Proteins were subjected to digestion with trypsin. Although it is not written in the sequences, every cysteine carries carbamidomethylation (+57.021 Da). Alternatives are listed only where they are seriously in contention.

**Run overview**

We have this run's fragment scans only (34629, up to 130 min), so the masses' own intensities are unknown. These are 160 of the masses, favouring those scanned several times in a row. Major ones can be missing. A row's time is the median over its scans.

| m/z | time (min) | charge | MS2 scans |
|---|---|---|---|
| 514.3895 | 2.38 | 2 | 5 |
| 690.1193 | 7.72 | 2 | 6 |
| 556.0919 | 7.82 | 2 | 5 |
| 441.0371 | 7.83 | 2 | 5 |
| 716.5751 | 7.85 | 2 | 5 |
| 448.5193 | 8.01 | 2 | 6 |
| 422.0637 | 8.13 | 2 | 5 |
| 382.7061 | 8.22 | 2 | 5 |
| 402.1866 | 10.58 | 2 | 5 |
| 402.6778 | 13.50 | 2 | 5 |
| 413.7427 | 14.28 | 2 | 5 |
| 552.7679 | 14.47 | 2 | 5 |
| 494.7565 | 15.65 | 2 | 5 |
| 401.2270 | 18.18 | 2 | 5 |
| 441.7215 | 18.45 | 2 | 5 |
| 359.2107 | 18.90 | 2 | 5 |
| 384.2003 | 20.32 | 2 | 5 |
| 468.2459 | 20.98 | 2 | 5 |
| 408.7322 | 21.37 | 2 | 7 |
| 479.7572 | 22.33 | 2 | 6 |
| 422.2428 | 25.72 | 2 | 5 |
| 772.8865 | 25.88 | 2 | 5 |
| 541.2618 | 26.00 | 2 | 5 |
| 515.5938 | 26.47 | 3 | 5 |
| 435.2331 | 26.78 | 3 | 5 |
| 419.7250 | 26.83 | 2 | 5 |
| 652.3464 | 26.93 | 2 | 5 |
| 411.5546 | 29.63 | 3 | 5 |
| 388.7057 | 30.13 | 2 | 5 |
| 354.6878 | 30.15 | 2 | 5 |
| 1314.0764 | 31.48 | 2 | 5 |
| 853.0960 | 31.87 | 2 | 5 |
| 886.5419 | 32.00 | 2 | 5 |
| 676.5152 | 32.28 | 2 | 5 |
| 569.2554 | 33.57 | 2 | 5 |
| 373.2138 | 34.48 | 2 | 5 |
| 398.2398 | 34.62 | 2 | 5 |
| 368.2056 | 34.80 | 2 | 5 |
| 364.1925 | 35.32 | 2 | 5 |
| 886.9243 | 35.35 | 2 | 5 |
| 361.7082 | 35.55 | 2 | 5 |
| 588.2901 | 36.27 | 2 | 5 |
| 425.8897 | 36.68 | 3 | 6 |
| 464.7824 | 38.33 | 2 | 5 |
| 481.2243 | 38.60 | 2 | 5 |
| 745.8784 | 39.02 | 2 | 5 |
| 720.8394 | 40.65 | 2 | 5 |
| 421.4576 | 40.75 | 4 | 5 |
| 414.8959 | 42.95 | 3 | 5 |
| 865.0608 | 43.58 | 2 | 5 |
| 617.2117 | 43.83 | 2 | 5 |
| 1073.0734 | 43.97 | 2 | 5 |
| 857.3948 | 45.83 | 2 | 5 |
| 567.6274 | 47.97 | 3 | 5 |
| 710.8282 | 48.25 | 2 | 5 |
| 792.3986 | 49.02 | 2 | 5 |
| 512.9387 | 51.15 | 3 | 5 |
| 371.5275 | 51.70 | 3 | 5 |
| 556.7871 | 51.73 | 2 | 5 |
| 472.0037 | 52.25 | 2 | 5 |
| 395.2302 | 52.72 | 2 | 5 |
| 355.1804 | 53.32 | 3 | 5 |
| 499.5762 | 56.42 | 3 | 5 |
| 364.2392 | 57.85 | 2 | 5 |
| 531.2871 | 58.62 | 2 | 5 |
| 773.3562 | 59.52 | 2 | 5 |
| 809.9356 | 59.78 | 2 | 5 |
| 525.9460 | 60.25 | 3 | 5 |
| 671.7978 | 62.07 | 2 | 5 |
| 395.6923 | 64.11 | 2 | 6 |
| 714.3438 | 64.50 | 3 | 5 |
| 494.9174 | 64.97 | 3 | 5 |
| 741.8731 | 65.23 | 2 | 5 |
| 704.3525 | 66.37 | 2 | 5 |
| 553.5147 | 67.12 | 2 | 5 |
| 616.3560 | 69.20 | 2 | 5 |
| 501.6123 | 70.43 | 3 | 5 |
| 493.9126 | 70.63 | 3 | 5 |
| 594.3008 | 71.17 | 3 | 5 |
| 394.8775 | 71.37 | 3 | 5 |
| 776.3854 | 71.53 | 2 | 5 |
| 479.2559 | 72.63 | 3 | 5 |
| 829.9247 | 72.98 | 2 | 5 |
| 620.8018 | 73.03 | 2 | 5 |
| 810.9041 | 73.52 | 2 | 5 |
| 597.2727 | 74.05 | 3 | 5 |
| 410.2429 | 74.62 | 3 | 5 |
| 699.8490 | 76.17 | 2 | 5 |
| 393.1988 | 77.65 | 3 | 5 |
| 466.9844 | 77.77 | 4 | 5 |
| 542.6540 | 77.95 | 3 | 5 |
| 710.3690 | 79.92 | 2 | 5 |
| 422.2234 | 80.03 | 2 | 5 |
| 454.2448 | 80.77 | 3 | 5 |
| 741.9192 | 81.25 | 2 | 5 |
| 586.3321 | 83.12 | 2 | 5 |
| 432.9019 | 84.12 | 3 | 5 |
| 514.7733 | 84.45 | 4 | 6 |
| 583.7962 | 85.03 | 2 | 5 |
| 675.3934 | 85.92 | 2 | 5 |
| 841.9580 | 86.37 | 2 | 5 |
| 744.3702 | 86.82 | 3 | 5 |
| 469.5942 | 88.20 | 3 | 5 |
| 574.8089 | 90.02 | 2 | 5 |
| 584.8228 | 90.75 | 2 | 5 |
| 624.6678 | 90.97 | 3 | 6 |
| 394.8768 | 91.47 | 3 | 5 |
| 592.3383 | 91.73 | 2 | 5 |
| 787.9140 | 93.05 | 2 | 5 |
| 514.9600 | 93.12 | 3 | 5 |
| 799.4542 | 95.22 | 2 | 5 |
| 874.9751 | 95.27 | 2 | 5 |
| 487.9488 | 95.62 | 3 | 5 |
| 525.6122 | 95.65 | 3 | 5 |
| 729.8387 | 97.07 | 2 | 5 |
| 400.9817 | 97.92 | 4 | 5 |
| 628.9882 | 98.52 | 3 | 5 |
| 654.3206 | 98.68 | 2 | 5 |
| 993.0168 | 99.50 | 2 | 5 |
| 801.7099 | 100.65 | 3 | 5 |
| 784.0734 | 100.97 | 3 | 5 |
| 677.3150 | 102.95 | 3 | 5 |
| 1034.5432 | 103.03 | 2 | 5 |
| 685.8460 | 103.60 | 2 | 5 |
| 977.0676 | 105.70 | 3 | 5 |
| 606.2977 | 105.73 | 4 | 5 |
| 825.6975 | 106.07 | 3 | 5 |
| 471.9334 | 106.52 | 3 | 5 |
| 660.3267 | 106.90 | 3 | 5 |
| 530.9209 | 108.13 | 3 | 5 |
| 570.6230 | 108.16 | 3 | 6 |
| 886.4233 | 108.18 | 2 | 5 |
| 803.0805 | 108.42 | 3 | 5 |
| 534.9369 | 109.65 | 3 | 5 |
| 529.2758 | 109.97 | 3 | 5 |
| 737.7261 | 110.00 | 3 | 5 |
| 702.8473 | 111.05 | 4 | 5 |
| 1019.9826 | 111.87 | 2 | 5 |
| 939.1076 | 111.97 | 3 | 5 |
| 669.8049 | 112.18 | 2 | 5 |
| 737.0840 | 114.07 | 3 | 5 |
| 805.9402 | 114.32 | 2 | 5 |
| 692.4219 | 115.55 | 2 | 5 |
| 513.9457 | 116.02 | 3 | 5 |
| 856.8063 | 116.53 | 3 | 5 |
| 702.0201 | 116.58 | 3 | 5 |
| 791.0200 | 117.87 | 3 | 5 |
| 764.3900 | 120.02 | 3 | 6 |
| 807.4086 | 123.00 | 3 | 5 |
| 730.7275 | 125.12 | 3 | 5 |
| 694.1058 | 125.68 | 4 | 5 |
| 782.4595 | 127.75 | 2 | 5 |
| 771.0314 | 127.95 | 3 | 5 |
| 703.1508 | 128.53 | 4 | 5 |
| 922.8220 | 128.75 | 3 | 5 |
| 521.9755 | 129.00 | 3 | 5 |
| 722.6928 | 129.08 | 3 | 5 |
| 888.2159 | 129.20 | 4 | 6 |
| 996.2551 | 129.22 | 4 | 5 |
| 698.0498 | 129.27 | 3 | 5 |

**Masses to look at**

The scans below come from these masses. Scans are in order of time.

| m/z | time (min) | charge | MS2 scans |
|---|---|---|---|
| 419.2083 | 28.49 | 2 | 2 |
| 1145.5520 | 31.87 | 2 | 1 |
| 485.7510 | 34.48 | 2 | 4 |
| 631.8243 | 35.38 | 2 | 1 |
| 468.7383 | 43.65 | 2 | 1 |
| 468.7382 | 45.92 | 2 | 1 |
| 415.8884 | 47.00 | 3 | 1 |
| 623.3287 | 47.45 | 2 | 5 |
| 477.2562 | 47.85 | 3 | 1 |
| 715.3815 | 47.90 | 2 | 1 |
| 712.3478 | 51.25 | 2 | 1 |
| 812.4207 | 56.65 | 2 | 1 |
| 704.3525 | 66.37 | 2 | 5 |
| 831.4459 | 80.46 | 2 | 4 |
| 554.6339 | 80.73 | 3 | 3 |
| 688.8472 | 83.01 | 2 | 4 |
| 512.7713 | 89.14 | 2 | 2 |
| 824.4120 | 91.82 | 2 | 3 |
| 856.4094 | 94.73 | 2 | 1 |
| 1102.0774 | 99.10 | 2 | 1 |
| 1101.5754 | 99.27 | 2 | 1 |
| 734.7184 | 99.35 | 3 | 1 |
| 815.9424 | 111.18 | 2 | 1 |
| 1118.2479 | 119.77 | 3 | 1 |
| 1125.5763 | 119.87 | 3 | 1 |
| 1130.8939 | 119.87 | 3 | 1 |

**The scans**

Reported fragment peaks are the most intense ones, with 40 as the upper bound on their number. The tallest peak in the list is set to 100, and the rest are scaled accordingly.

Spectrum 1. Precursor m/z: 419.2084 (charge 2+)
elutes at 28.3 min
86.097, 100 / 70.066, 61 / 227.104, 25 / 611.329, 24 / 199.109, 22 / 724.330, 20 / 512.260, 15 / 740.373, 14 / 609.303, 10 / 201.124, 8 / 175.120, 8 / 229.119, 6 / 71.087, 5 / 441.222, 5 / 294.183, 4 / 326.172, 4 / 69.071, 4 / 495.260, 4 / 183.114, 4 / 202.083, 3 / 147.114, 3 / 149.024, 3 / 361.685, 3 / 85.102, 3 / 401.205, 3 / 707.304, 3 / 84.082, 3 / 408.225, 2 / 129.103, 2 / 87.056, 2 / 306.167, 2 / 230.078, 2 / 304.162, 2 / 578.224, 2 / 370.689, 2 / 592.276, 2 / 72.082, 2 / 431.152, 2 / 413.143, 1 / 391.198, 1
Candidate sequences: {"IDNSNFK": 0.99}
Assignments: 86.097: immonium L/I; 724.330: y6; 609.303: y5; 201.124: a2; 229.119: b2; 294.183: y2; 495.260: y4; 202.083: int NS; 147.114: y1; 707.304: y6-NH3; 84.082: immonium K-NH3; 408.225: y3; 129.103: y1-H2O; 87.056: immonium N; 230.078: int DN; 592.276: y5-NH3; 431.152: int DNSN; 391.198: y3-NH3

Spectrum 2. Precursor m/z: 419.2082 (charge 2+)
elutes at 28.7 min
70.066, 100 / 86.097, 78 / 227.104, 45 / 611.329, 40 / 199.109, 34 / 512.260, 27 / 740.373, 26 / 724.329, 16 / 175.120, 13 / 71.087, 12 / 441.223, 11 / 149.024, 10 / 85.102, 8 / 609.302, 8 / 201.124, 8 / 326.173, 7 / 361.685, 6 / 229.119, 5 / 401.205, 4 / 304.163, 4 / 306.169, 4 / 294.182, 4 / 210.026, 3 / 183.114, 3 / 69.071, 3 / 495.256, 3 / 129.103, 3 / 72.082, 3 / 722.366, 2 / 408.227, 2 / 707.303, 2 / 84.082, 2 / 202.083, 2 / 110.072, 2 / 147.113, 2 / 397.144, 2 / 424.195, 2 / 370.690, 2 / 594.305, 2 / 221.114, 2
The same precursor as scan 1 and at about the same time. Shared peaks include that scan's b2, y1, y2, y3, y4, y5 and y6.
Candidate sequences: {"IDNSNFK": 0.99}
Assignments: 86.097: immonium L/I; 724.329: y6; 609.302: y5; 201.124: a2; 229.119: b2; 294.182: y2; 495.256: y4; 129.103: y1-H2O; 408.227: y3; 707.303: y6-NH3; 84.082: immonium K-NH3; 147.113: y1

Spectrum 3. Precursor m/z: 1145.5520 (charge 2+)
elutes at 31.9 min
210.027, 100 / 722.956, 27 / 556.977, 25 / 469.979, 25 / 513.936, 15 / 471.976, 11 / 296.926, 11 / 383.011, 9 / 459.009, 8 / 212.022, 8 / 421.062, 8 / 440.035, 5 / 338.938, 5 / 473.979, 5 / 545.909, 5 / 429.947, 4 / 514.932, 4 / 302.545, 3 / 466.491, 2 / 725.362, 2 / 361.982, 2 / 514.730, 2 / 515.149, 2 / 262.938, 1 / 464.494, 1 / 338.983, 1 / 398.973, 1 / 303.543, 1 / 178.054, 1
Candidate sequences: unidentified

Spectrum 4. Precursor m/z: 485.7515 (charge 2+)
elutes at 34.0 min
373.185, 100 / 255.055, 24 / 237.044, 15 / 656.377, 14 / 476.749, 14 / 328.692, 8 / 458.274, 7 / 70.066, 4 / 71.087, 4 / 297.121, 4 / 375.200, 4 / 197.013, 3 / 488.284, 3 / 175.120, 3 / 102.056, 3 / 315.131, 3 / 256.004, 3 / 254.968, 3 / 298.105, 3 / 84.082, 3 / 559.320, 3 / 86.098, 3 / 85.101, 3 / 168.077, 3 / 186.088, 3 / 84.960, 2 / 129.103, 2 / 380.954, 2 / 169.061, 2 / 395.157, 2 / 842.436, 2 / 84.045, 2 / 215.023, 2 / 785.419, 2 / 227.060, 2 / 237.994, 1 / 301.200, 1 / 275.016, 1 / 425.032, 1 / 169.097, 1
Candidate sequences: {"QGEPALAER": 0.99}
Assignments: 656.377: y6; 476.749: precursor-H2O(2+); 328.692: y6(2+); 70.066: immonium P; 297.121: b3-H2O; 375.200: y3; 488.284: y4; 175.120: y1; 102.056: immonium E; 315.131: b3; 298.105: b3-NH3; 559.320: y5; 86.098: immonium L/I; 168.077: b2-H2O; 186.088: b2; 169.061: b2-NH3; 395.157: b4-NH3; 842.436: y8; 84.045: immonium E-H2O; 785.419: y7

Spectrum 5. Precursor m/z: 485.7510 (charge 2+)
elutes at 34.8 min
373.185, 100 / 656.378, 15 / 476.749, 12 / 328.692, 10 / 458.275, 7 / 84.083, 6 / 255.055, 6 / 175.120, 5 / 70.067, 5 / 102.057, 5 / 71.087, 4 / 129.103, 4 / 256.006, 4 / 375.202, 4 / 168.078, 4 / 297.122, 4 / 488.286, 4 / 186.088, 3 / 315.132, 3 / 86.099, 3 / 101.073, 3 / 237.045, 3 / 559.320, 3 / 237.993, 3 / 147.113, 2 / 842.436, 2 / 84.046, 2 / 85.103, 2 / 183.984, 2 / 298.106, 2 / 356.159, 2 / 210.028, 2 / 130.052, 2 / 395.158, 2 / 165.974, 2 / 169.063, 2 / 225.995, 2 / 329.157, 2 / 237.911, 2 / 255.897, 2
The same precursor as scan 4. Recurring here: scan 4's b3, y1, y3, y4, y5, y6, y6(2+) and y8.
Candidate sequences: {"QGEPALAER": 0.99}
Assignments: 656.378: y6; 476.749: precursor-H2O(2+); 328.692: y6(2+); 175.120: y1; 70.067: immonium P; 102.057: immonium E; 375.202: y3; 168.078: b2-H2O; 297.122: b3-H2O; 488.286: y4; 186.088: b2; 315.132: b3; 86.099: immonium L/I; 101.073: a1; 559.320: y5; 842.436: y8; 84.046: immonium E-H2O; 298.106: b3-NH3; 395.158: b4-NH3; 169.063: b2-NH3

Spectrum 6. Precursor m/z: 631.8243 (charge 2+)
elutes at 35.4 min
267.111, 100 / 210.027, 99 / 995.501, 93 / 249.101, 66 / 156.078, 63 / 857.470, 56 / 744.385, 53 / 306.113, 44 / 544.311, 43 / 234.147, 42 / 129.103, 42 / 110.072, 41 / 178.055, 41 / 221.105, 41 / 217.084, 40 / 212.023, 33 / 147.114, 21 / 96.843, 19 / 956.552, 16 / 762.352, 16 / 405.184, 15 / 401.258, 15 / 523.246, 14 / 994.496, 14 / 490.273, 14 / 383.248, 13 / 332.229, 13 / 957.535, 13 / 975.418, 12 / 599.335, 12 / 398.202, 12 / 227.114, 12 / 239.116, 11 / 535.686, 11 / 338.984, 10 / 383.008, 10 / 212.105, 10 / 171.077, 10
Candidate sequences: {"GTM[+15.9949]VLAEPDGKK at M+1": 0.90}
Assignments: 857.470: y8; 744.385: y7; 306.113: b3; 544.311: y5; 129.103: y1-H2O; 147.114: y1; 956.552: y9; 405.184: b4; 332.229: y3; 398.202: int PDGK

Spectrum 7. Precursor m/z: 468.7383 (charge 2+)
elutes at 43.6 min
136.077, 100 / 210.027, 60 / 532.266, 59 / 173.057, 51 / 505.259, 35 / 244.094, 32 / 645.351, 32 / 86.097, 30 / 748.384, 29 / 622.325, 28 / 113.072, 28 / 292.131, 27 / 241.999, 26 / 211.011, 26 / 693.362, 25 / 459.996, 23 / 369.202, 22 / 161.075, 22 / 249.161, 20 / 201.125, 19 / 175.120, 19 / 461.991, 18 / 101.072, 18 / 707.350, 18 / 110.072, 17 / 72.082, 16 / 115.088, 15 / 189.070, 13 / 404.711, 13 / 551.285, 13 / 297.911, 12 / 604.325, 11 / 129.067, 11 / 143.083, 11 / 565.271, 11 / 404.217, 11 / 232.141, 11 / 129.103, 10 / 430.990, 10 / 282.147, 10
Candidate sequences: {"GAYIYHGR": 0.99}
Assignments: 136.077: immonium Y; 532.266: y4; 645.351: y5; 86.097: immonium L/I; 292.131: b3; 369.202: y3; 175.120: y1; 101.072: a2; 110.072: immonium H; 404.711: y6(2+); 129.067: b2; 232.141: y2

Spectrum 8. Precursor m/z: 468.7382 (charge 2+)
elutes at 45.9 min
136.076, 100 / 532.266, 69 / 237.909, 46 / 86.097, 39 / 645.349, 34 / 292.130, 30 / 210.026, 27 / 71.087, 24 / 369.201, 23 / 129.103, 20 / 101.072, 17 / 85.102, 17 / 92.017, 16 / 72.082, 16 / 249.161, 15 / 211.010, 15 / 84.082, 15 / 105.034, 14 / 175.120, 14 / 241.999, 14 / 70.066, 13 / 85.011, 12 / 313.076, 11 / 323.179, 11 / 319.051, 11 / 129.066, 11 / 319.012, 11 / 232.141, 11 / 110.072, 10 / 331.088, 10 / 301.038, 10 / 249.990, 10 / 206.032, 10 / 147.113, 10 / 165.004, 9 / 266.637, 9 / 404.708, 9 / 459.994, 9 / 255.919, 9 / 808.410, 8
The same precursor as scan 7, but 2 min later. The peaks in common include scan 7's b2, b3, y1, y2, y3, y4, y5 and y6(2+).
Candidate sequences: {"GAYIYHGR": 0.99}
Assignments: 136.076: immonium Y; 532.266: y4; 86.097: immonium L/I; 645.349: y5; 292.130: b3; 369.201: y3; 101.072: a2; 175.120: y1; 323.179: y5(2+); 129.066: b2; 232.141: y2; 110.072: immonium H; 266.637: y4(2+); 404.708: y6(2+); 808.410: y6

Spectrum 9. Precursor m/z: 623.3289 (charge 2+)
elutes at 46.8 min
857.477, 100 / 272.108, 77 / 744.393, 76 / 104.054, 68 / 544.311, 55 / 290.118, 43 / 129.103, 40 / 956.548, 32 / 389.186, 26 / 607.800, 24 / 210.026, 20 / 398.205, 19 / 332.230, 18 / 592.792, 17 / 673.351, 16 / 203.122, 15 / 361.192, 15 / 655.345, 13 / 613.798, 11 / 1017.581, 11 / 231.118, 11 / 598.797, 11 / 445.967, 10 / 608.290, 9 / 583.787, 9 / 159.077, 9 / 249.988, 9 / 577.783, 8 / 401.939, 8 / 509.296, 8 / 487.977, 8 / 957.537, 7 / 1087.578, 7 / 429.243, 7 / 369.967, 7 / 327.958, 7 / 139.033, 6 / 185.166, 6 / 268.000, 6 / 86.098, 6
Candidate sequences: {"GTMVLAEPDGKK": 0.99}
Assignments: 857.477: y8; 272.108: b3-H2O; 744.393: y7; 104.054: immonium M; 544.311: y5; 290.118: b3; 129.103: y1-H2O; 956.548: y9; 389.186: b4; 398.205: int PDGK; 332.230: y3; 673.351: y6; 203.122: int MV-CO; 361.192: a4; 655.345: y6-H2O; 231.118: int MV; 159.077: b2; 1087.578: y10; 429.243: y8(2+); 86.098: immonium L/I

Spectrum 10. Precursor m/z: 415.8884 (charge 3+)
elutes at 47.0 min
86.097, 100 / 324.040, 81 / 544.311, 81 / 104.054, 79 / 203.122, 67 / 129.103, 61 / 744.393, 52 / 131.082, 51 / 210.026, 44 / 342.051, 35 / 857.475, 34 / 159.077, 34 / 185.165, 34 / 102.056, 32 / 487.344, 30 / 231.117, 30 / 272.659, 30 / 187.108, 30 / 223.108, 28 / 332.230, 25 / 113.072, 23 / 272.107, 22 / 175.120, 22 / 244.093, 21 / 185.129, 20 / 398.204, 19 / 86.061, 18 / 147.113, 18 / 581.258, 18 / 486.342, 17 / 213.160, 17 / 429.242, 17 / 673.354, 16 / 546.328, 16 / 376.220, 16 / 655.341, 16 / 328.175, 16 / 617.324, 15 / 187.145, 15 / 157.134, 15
Same neutral mass as scan 9, at another charge and at about the same time. Shared peaks include scan 9's b2, y3, y5, y6, y7, y8 and y8(2+).
Candidate sequences: {"GTMVLAEPDGKK": 0.99}
Assignments: 86.097: immonium L/I; 544.311: y5; 104.054: immonium M; 203.122: int MV-CO; 129.103: y1-H2O; 744.393: y7; 131.082: a2; 857.475: y8; 159.077: b2; 185.165: int VL-CO; 102.056: immonium E; 231.117: int MV; 272.659: y5(2+); 332.230: y3; 272.107: b3-H2O; 185.129: int LA; 398.204: int PDGK; 147.113: y1; 213.160: int VL; 429.242: y8(2+); 673.354: y6; 655.341: y6-H2O; 328.175: y6-H2O(2+); 157.134: int LA-CO

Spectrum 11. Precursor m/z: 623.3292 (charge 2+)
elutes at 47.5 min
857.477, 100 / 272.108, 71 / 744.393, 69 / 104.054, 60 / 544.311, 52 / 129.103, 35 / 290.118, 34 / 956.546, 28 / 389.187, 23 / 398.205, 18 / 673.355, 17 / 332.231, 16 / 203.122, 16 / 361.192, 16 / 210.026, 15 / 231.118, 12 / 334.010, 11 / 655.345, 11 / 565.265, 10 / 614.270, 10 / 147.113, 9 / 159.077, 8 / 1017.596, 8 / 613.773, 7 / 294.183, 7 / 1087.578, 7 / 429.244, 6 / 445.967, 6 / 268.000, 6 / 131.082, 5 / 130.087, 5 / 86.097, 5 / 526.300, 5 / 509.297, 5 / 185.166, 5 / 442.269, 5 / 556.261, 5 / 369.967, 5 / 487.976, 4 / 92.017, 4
Same neutral mass as scan 10, at another charge and at about the same time. Shared peaks include that scan's b2, y1, y3, y5, y6, y7, y8 and y8(2+).
Candidate sequences: {"GTMVLAEPDGKK": 0.99}
Assignments: 857.477: y8; 272.108: b3-H2O; 744.393: y7; 104.054: immonium M; 544.311: y5; 129.103: y1-H2O; 290.118: b3; 956.546: y9; 389.187: b4; 398.205: int PDGK; 673.355: y6; 332.231: y3; 203.122: int MV-CO; 361.192: a4; 231.118: int MV; 655.345: y6-H2O; 147.113: y1; 159.077: b2; 1087.578: y10; 429.244: y8(2+); 131.082: a2; 130.087: y1-NH3; 86.097: immonium L/I; 526.300: y5-H2O

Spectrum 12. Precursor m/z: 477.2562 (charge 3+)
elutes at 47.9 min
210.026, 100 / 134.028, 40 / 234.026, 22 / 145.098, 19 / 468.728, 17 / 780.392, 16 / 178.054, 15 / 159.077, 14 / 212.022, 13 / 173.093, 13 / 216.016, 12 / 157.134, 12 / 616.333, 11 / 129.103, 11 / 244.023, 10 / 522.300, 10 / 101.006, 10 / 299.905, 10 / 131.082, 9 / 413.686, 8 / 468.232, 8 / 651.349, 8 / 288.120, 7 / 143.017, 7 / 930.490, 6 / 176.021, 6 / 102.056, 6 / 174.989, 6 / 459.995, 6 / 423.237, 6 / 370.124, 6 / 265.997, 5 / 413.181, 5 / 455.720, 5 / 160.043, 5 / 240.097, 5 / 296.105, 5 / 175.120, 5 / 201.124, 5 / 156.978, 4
Candidate sequences: {"TGEVLSVQPKEDK": 0.90}
Assignments: 159.077: b2; 616.333: y5; 129.103: y1-H2O; 131.082: a2; 288.120: b3; 930.490: y8; 102.056: immonium E

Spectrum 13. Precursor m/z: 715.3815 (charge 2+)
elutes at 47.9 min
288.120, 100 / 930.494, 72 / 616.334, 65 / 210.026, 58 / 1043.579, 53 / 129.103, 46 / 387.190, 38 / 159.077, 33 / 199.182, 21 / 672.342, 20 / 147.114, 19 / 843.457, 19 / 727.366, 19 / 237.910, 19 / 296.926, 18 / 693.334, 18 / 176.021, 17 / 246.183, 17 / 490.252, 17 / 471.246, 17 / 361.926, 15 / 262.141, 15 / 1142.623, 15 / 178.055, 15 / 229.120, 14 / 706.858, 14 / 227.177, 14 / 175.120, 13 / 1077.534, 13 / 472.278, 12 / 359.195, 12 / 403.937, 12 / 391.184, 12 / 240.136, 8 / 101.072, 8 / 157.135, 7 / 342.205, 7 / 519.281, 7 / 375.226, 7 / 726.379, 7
Same neutral mass as scan 12, at another charge and at about the same time. Recurring here: that scan's b2, b3, y5 and y8.
Candidate sequences: {"TGEVLSVQPKEDK": 0.99}
Assignments: 288.120: b3; 930.494: y8; 616.334: y5; 1043.579: y9; 129.103: y1-H2O; 387.190: b4; 159.077: b2; 147.114: y1; 843.457: y7; 727.366: y6-NH3; 262.141: y2; 229.120: int EV; 359.195: a4; 391.184: y3; 101.072: immonium Q; 342.205: int EVL; 519.281: y4; 726.379: y6-H2O

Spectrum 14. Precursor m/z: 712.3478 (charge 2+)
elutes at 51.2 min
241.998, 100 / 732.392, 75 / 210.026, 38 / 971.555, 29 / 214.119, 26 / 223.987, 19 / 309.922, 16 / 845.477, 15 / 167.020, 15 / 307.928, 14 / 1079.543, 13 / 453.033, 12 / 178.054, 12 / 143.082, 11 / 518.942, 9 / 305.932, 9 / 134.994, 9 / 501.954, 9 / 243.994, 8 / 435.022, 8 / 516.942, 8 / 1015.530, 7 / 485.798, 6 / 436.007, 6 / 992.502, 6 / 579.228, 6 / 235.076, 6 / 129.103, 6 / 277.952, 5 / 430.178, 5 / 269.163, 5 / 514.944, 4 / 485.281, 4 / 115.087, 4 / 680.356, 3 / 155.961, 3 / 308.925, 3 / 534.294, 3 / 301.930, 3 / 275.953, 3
Candidate sequences: {"AAAMSM[+15.9949]IPTSTGAAK": 0.99}
Assignments: 732.392: y8; 214.119: b3; 845.477: y9; 1079.543: y11; 143.082: b2; 579.228: b6; 129.103: y1-H2O; 115.087: a2; 680.356: precursor-CH4SO(2+); 534.294: y6

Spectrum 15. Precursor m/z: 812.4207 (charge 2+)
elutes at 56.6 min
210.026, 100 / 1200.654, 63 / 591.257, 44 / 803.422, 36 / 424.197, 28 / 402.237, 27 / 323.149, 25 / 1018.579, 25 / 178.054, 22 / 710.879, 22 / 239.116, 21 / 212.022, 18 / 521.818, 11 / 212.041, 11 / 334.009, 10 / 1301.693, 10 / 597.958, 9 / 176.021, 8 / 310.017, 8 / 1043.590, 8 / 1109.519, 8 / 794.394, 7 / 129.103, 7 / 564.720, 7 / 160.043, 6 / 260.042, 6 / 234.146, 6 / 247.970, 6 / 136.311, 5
Candidate sequences: {"NAHTPTVTTGELPASK": 0.90}
Assignments: 1200.654: y12; 803.422: precursor-H2O(2+); 424.197: b4; 402.237: y4; 323.149: b3; 710.879: y14-H2O(2+); 1301.693: y13; 1109.519: b11; 129.103: y1-H2O; 234.146: y2

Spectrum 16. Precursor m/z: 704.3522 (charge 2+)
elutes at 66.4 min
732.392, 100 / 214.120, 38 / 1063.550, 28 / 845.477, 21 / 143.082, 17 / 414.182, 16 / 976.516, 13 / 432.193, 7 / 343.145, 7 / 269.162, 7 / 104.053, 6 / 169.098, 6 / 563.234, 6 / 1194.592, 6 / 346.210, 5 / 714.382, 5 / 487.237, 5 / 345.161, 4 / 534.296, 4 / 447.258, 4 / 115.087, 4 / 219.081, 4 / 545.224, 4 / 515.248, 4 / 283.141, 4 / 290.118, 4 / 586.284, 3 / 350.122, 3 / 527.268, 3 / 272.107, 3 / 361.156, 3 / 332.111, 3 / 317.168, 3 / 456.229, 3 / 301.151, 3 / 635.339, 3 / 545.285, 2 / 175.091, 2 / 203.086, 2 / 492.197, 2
Against scan 14, the neutral mass is about 15.99 Da lighter. The peaks in common include scan 14's b2, b3, y6, y8 and y9. Moved by the same mass: scan 14's b6 to 563.234, y11 to 1063.550.
Candidate sequences: {"AAAMSMIPTSTGAAK": 0.99}
Assignments: 732.392: y8; 214.120: b3; 1063.550: y11; 845.477: y9; 143.082: b2; 414.182: b5-H2O; 976.516: y10; 432.193: b5; 104.053: immonium M; 563.234: b6; 1194.592: y12; 346.210: y4; 714.382: y8-H2O; 345.161: b4; 534.296: y6; 447.258: y5; 115.087: a2; 219.081: int MS; 545.224: b6-H2O; 515.248: int PTSTGA; 290.118: int AMS; 350.122: int MSM; 272.107: int AMS-H2O; 361.156: int AAMS; 332.111: int MSM-H2O; 317.168: a4; 301.151: int TGAA; 635.339: y7; 175.091: int AM-CO; 203.086: int AM

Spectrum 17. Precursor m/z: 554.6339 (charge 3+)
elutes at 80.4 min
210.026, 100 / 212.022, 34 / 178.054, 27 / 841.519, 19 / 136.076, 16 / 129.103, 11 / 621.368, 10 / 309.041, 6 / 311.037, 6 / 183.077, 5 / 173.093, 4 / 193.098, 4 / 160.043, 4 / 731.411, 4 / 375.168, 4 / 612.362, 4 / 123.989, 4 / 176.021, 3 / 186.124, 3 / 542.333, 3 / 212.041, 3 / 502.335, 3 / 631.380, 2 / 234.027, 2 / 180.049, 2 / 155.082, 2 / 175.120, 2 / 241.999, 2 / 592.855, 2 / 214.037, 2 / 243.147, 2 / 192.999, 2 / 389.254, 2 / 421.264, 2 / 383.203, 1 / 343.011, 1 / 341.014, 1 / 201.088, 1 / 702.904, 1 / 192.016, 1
Candidate sequences: {"EAGYGTGGKPLEITIR": 0.99}
Assignments: 841.519: y7; 136.076: immonium Y; 621.368: y12(2+); 183.077: b2-H2O; 173.093: a2; 731.411: y14(2+); 612.362: y12-H2O(2+); 186.124: y3-H2O(2+); 542.333: y10(2+); 502.335: y4; 631.380: y5; 175.120: y1; 592.855: y11(2+); 243.147: int GGK; 389.254: y3; 421.264: y7(2+); 201.088: b2; 702.904: y13(2+)

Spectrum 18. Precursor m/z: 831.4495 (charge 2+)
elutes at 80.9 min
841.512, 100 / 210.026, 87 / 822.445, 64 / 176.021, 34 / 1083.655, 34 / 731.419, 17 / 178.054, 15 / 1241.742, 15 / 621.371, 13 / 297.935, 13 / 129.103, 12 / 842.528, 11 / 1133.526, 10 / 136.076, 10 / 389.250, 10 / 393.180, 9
The same neutral mass as scan 17, in a different charge state and at about the same time. Recurring here: that scan's y3, y7, y12(2+) and y14(2+).
Candidate sequences: {"EAGYGTGGKPLEITIR": 0.90}
Assignments: 841.512: y7; 822.445: precursor-H2O(2+); 1083.655: y10; 731.419: y14(2+); 1241.742: y12; 621.371: y12(2+); 136.076: immonium Y; 389.250: y3

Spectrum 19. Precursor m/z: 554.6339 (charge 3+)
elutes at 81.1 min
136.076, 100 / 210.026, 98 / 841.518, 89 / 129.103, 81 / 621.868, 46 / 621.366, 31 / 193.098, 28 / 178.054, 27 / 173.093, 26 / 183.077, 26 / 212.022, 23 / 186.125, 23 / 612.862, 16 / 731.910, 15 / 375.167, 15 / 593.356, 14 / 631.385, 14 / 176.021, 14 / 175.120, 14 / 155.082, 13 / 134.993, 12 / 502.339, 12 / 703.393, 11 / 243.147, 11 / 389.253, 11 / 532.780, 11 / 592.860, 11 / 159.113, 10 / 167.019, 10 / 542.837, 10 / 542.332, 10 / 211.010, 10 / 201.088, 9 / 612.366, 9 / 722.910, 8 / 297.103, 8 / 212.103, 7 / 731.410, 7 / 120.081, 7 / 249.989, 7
Same precursor as scan 17. The peaks in common include that scan's y3, y4, y5, y7, y10(2+), y11(2+), y12(2+) and y14(2+).
Candidate sequences: {"EAGYGTGGKPLEITIR": 0.99}
Assignments: 136.076: immonium Y; 841.518: y7; 621.868: y12(2+)+i; 621.366: y12(2+); 173.093: a2; 183.077: b2-H2O; 186.125: y3-H2O(2+); 612.862: y12-NH3(2+); 593.356: y11(2+)+i; 631.385: y5; 175.120: y1; 502.339: y4; 243.147: int GGK; 389.253: y3; 592.860: y11(2+); 542.837: y10(2+)+i; 542.332: y10(2+); 201.088: b2; 612.366: y12-H2O(2+); 731.410: y14(2+)

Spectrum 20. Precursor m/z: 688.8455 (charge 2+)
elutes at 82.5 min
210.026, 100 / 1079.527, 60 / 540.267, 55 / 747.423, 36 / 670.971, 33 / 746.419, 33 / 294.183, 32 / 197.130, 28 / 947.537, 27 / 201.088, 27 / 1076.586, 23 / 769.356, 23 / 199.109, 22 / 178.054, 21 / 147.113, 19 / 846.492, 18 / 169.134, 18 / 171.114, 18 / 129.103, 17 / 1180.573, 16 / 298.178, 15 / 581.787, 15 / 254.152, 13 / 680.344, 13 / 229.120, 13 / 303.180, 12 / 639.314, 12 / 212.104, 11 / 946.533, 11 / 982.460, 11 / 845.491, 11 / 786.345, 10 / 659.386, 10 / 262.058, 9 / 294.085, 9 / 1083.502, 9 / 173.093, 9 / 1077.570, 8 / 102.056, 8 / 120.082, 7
Candidate sequences: {"VPTPNVSCIDFK": 0.99}
Assignments: 1079.527: y9; 540.267: y9(2+); 294.183: y2; 197.130: b2; 769.356: y6; 147.113: y1; 169.134: a2; 129.103: y1-H2O; 1180.573: y10; 298.178: b3; 581.787: y10-H2O(2+); 680.344: precursor-NH3(2+); 639.314: y11(2+); 982.460: y8; 1083.502: b10; 120.082: immonium F

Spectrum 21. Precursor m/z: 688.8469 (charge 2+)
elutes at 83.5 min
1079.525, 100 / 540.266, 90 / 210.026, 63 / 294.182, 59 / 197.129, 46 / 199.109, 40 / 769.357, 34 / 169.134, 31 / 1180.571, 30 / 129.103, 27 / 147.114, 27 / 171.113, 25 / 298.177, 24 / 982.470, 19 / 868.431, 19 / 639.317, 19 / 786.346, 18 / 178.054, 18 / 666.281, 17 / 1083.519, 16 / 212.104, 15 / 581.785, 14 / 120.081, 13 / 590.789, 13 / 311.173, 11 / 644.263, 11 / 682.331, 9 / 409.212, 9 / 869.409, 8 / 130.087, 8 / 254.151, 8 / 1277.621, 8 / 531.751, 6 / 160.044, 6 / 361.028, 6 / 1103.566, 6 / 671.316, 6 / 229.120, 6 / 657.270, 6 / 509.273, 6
Same precursor as scan 20. The peaks in common include that scan's y1, y2, y6, y8, y9, y9(2+), y10 and y11(2+).
Candidate sequences: {"VPTPNVSCIDFK": 0.99}
Assignments: 1079.525: y9; 540.266: y9(2+); 294.182: y2; 197.129: b2; 199.109: int PT; 769.357: y6; 169.134: a2; 1180.571: y10; 129.103: y1-H2O; 147.114: y1; 171.113: int PT-CO; 298.177: b3; 982.470: y8; 868.431: y7; 639.317: y11(2+); 1083.519: b10; 212.104: int PN; 581.785: y10-H2O(2+); 120.081: immonium F; 590.789: y10(2+); 311.173: int PNV; 682.331: y5; 409.212: y3; 130.087: y1-NH3; 1277.621: y11; 531.751: y9-NH3(2+); 229.120: int ID; 509.273: b5

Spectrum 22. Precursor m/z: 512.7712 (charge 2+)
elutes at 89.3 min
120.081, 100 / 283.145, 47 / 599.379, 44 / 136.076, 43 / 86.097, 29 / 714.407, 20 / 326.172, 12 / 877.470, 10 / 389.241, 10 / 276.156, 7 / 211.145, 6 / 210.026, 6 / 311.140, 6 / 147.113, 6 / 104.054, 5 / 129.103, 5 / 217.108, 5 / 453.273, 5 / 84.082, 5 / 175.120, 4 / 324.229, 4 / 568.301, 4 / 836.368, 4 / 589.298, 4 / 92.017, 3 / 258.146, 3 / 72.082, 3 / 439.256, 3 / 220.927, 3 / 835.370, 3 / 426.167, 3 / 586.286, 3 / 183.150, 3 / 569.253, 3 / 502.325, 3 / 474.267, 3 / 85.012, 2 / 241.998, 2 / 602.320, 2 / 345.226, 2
Candidate sequences: {"FYDPLLEK": 0.99}
Assignments: 120.081: immonium F; 283.145: a2; 599.379: y5; 136.076: immonium Y; 86.097: immonium L/I; 714.407: y6; 326.172: int DPL; 877.470: y7; 389.241: y3; 276.156: y2; 211.145: int PL; 311.140: b2; 147.113: y1; 129.103: y1-H2O; 453.273: int PLLE; 84.082: immonium K-NH3; 324.229: int PLL; 258.146: y2-H2O; 439.256: int DPLL; 426.167: b3; 183.150: int PL-CO; 502.325: y4
Apparently also in the isolation window: KDDNLLDMDEVAR/3 at m/z 511.91, with 175.120: y1; 345.226: y3; 474.267: y4; 586.286: b5; 589.298: y5; 835.370: y7

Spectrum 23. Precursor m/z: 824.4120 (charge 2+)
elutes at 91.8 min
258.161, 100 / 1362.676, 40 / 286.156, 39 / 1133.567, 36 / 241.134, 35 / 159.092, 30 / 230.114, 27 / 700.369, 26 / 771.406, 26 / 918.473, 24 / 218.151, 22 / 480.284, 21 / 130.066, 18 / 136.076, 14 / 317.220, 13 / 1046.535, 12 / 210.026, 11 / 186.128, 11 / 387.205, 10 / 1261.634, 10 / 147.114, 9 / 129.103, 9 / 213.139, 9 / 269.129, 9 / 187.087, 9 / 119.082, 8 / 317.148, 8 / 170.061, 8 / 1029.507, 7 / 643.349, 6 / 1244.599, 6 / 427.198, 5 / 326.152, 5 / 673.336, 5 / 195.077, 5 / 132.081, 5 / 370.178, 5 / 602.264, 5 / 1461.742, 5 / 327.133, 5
Candidate sequences: {"WVTQSQFAGYYVAK": 0.99}
Assignments: 258.161: a2; 1362.676: y12; 286.156: b2; 1133.567: y10; 159.092: immonium W; 230.114: int TQ; 700.369: y6; 771.406: y7; 918.473: y8; 218.151: y2; 480.284: y4; 136.076: immonium Y; 317.220: y3; 1046.535: y9; 387.205: b3; 1261.634: y11; 147.114: y1; 129.103: y1-H2O; 317.148: int TQS; 1029.507: y9-NH3; 643.349: y5; 1244.599: y11-NH3; 1461.742: y13; 327.133: int YY

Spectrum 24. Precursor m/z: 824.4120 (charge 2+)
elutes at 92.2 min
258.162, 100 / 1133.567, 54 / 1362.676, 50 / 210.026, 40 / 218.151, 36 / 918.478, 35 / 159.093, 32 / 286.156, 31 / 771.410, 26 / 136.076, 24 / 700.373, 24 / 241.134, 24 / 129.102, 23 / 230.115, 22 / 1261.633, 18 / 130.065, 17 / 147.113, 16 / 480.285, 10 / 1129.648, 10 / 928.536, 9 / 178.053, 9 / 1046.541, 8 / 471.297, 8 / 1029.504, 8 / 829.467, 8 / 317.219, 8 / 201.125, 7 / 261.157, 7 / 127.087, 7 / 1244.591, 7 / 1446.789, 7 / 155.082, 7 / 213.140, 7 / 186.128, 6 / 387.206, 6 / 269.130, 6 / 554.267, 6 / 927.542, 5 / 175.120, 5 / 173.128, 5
The same precursor as scan 23 and at about the same time. Shared peaks include that scan's y4, y6, y7, y8, y9, y10, y11 and y12.
Candidate sequences: {"WVTQSQFAGYYVAK": 0.99}
Assignments: 258.162: a2; 1133.567: y10; 1362.676: y12; 218.151: y2; 918.478: y8; 159.093: immonium W; 286.156: b2; 771.410: y7; 136.076: immonium Y; 700.373: y6; 129.102: y1-H2O; 230.115: int TQ; 1261.633: y11; 147.113: y1; 480.285: y4; 1046.541: y9; 1029.504: y9-NH3; 317.219: y3; 201.125: y2-NH3; 1244.591: y11-NH3; 387.206: b3

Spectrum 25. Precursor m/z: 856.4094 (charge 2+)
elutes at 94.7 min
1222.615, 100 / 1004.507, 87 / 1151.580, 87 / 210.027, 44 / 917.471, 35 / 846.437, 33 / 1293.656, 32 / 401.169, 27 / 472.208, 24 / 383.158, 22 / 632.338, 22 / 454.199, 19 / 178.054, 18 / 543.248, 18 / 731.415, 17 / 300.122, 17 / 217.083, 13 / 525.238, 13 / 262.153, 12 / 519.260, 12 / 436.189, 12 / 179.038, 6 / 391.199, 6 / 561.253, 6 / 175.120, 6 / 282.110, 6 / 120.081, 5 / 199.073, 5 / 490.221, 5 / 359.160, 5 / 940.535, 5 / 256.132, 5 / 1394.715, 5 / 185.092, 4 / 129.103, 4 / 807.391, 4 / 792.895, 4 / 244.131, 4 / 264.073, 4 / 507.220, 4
Candidate sequences: {"DTTTAAFSADVIQESR": 0.99}
Assignments: 1222.615: y11; 1004.507: y9; 1151.580: y10; 917.471: y8; 846.437: y7; 1293.656: y12; 401.169: b4-H2O; 472.208: b5-H2O; 632.338: y5; 543.248: b6-H2O; 731.415: y6; 300.122: b3-H2O; 217.083: b2; 262.153: y2; 519.260: y4; 391.199: y3; 561.253: b6; 175.120: y1; 120.081: immonium F; 199.073: b2-H2O; 490.221: b5; 1394.715: y13; 244.131: int TAA

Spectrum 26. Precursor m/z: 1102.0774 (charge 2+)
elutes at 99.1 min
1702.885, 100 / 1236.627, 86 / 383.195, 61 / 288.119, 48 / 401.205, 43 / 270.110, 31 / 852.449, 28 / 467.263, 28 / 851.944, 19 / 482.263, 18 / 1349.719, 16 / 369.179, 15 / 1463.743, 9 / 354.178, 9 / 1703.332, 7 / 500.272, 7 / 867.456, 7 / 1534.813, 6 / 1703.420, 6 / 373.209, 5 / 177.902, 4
Candidate sequences: {"DATIVPAANLPSANAATAAYTAK at M+1": 0.90}
Assignments: 1702.885: y18; 1236.627: y13; 383.195: b4-H2O; 288.119: b3; 401.205: b4; 270.110: b3-H2O; 852.449: y18(2+)+i; 467.263: int PAANL; 851.944: y18(2+); 482.263: y4; 1349.719: y14; 1463.743: y15; 354.178: int PAAN; 500.272: b5; 867.456: y9; 1534.813: y16; 373.209: a4

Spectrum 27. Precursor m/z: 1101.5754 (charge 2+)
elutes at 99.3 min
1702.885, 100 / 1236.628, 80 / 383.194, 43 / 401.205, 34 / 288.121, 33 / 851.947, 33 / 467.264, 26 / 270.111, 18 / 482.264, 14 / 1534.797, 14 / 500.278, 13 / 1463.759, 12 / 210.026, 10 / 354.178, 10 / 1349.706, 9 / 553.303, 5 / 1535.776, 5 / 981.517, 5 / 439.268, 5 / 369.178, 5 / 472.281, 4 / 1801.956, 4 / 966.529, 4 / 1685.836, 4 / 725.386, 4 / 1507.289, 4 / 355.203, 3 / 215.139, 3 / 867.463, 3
Candidate sequences: {"DATIVPAANLPSANAATAAYTAK": 0.99}
Assignments: 1702.885: y18; 1236.628: y13; 383.194: b4-H2O; 401.205: b4; 288.121: b3; 851.947: y18(2+); 467.264: int PAANL; 270.111: b3-H2O; 482.264: y4; 1534.797: y16; 500.278: b5; 1463.759: y15; 354.178: int PAAN; 1349.706: y14; 553.303: y5; 472.281: a5; 1801.956: y19; 966.529: b10; 725.386: y7; 215.139: int TI; 867.463: y9

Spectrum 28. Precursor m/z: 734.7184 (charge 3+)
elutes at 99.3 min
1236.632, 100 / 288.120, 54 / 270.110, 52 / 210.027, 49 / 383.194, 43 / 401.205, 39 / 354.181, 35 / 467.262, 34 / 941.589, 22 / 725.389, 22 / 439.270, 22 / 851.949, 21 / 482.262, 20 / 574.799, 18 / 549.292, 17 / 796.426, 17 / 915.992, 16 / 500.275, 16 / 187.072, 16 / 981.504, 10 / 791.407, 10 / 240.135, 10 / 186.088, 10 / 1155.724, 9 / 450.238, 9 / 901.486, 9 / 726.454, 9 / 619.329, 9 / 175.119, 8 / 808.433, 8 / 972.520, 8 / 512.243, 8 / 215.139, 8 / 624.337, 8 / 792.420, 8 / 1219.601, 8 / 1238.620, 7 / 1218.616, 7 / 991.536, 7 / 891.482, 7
The same neutral mass as scan 27, at another charge and at about the same time. The peaks in common include scan 27's b3, b4, b5, y4, y7, y13 and y18(2+).
Candidate sequences: {"DATIVPAANLPSANAATAAYTAK": 0.90}
Assignments: 1236.632: y13; 288.120: b3; 270.110: b3-H2O; 383.194: b4-H2O; 401.205: b4; 354.181: int PAAN; 467.262: int PAANL; 725.389: y7; 851.949: y18(2+); 482.262: y4; 796.426: y8; 500.275: b5; 187.072: b2; 981.504: y10; 240.135: int PAA; 186.088: int AN; 901.486: y19(2+); 215.139: int TI; 624.337: y6; 1219.601: y13-NH3; 1218.616: y13-H2O

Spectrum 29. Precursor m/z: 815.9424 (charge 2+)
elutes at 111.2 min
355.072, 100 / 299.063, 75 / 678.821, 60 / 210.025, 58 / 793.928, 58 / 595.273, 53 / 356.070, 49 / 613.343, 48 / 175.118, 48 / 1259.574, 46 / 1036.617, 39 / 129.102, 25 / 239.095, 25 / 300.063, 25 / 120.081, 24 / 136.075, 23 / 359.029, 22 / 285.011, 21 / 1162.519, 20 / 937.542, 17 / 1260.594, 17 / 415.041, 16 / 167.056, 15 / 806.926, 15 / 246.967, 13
Candidate sequences: not identified

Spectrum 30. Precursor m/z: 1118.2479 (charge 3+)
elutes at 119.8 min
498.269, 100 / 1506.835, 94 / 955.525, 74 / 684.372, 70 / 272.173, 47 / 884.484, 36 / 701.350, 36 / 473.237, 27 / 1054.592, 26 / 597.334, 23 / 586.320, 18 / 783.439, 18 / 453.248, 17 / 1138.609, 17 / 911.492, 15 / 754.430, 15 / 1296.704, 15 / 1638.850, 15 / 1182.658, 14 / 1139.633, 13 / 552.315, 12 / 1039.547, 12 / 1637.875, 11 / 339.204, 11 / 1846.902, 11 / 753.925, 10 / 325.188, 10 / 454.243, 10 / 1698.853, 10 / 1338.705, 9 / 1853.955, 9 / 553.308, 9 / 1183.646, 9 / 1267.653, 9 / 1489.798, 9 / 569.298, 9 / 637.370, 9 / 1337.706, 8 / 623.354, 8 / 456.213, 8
Candidate sequences: {"ASSNLLDPIQVQAYGSAMPLNQVATVSVPEPR": 0.99}
Assignments: 498.269: y4; 1506.835: y14; 955.525: y9; 684.372: y6; 272.173: y2; 884.484: y8; 701.350: b7; 473.237: b5; 1054.592: y10; 597.334: y5; 586.320: b6; 783.439: y7; 453.248: int PLNQ; 1138.609: b11; 911.492: b9; 754.430: y14(2+)+i; 1296.704: y12; 1182.658: y11; 552.315: int PLNQV; 1039.547: b10; 1637.875: y15; 339.204: int PIQ; 1846.902: b18; 753.925: y14(2+); 325.188: int PLN; 1698.853: b17-NH3; 1338.705: b13+i; 1489.798: y14-NH3; 569.298: b6-NH3; 637.370: int PIQVQA; 1337.706: b13; 623.354: int PLNQVA; 456.213: b5-NH3

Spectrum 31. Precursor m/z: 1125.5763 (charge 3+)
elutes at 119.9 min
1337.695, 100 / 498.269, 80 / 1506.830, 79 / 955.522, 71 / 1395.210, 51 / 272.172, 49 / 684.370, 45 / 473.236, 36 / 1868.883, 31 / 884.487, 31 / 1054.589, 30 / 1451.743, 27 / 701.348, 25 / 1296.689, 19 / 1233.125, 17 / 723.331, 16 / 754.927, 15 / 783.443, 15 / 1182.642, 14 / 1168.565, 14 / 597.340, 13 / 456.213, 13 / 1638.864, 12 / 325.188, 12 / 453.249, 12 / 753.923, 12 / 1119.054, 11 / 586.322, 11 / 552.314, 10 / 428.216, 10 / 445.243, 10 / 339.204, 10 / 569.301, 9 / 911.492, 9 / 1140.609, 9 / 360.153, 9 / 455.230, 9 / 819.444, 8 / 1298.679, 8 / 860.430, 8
Candidate sequences: no confident match

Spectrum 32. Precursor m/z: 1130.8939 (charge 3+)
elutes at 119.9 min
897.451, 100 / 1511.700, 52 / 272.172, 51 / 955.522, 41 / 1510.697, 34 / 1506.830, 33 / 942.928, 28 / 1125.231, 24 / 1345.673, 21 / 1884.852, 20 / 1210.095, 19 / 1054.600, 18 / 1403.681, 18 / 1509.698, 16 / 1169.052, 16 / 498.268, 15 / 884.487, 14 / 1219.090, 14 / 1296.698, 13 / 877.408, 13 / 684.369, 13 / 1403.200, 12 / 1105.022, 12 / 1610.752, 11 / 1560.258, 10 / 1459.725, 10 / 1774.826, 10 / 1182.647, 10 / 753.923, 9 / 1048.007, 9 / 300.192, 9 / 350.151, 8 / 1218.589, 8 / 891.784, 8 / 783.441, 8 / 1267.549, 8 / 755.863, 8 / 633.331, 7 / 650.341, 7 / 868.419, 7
Candidate sequences: {"ASSNLLDPIQVQAYGSAMPLNQVATVSVPEPR and a calcium ion in place of two protons (+37.947 Da), position not fixed by the fragments": 0.40}
Assignments: 272.172: y2; 955.522: y9; 1506.830: y14; 1125.231: precursor-NH3(3+); 1884.852: b18; 1054.600: y10; 498.268: y4; 884.487: y8; 1296.698: y12; 684.369: y6; 1403.200: y26(2+); 1459.725: y27(2+); 1182.647: y11; 753.923: y14(2+); 783.441: y7

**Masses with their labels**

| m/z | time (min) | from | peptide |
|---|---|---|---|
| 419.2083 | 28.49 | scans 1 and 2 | IDNSNFK |
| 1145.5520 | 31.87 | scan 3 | unknown |
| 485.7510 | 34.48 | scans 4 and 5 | QGEPALAER |
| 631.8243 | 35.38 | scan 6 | GTM[+15.9949]VLAEPDGKK at M+1 |
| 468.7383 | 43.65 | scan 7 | GAYIYHGR |
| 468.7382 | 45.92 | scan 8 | GAYIYHGR |
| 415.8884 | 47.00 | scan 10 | GTMVLAEPDGKK |
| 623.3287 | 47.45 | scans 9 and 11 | GTMVLAEPDGKK |
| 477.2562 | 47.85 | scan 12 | TGEVLSVQPKEDK |
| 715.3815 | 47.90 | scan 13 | TGEVLSVQPKEDK |
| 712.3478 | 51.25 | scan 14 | AAAMSM[+15.9949]IPTSTGAAK |
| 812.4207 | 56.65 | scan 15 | NAHTPTVTTGELPASK |
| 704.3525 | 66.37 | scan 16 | AAAMSMIPTSTGAAK |
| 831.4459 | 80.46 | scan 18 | EAGYGTGGKPLEITIR |
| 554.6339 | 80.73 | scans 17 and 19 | EAGYGTGGKPLEITIR |
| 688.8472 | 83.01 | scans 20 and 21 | VPTPNVSCIDFK |
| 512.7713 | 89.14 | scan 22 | FYDPLLEK |
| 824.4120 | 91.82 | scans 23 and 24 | WVTQSQFAGYYVAK |
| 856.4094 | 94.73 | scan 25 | DTTTAAFSADVIQESR |
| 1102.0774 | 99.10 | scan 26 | DATIVPAANLPSANAATAAYTAK at M+1 |
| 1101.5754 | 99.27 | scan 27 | DATIVPAANLPSANAATAAYTAK |
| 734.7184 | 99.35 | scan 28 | DATIVPAANLPSANAATAAYTAK |
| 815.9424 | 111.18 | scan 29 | unknown |
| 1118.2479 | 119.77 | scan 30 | ASSNLLDPIQVQAYGSAMPLNQVATVSVPEPR |
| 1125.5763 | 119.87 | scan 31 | unknown |
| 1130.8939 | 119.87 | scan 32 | ASSNLLDPIQVQAYGSAMPLNQVATVSVPEPR and a calcium ion in place of two protons (+37.947 Da), position not fixed by the fragments (only a guess) |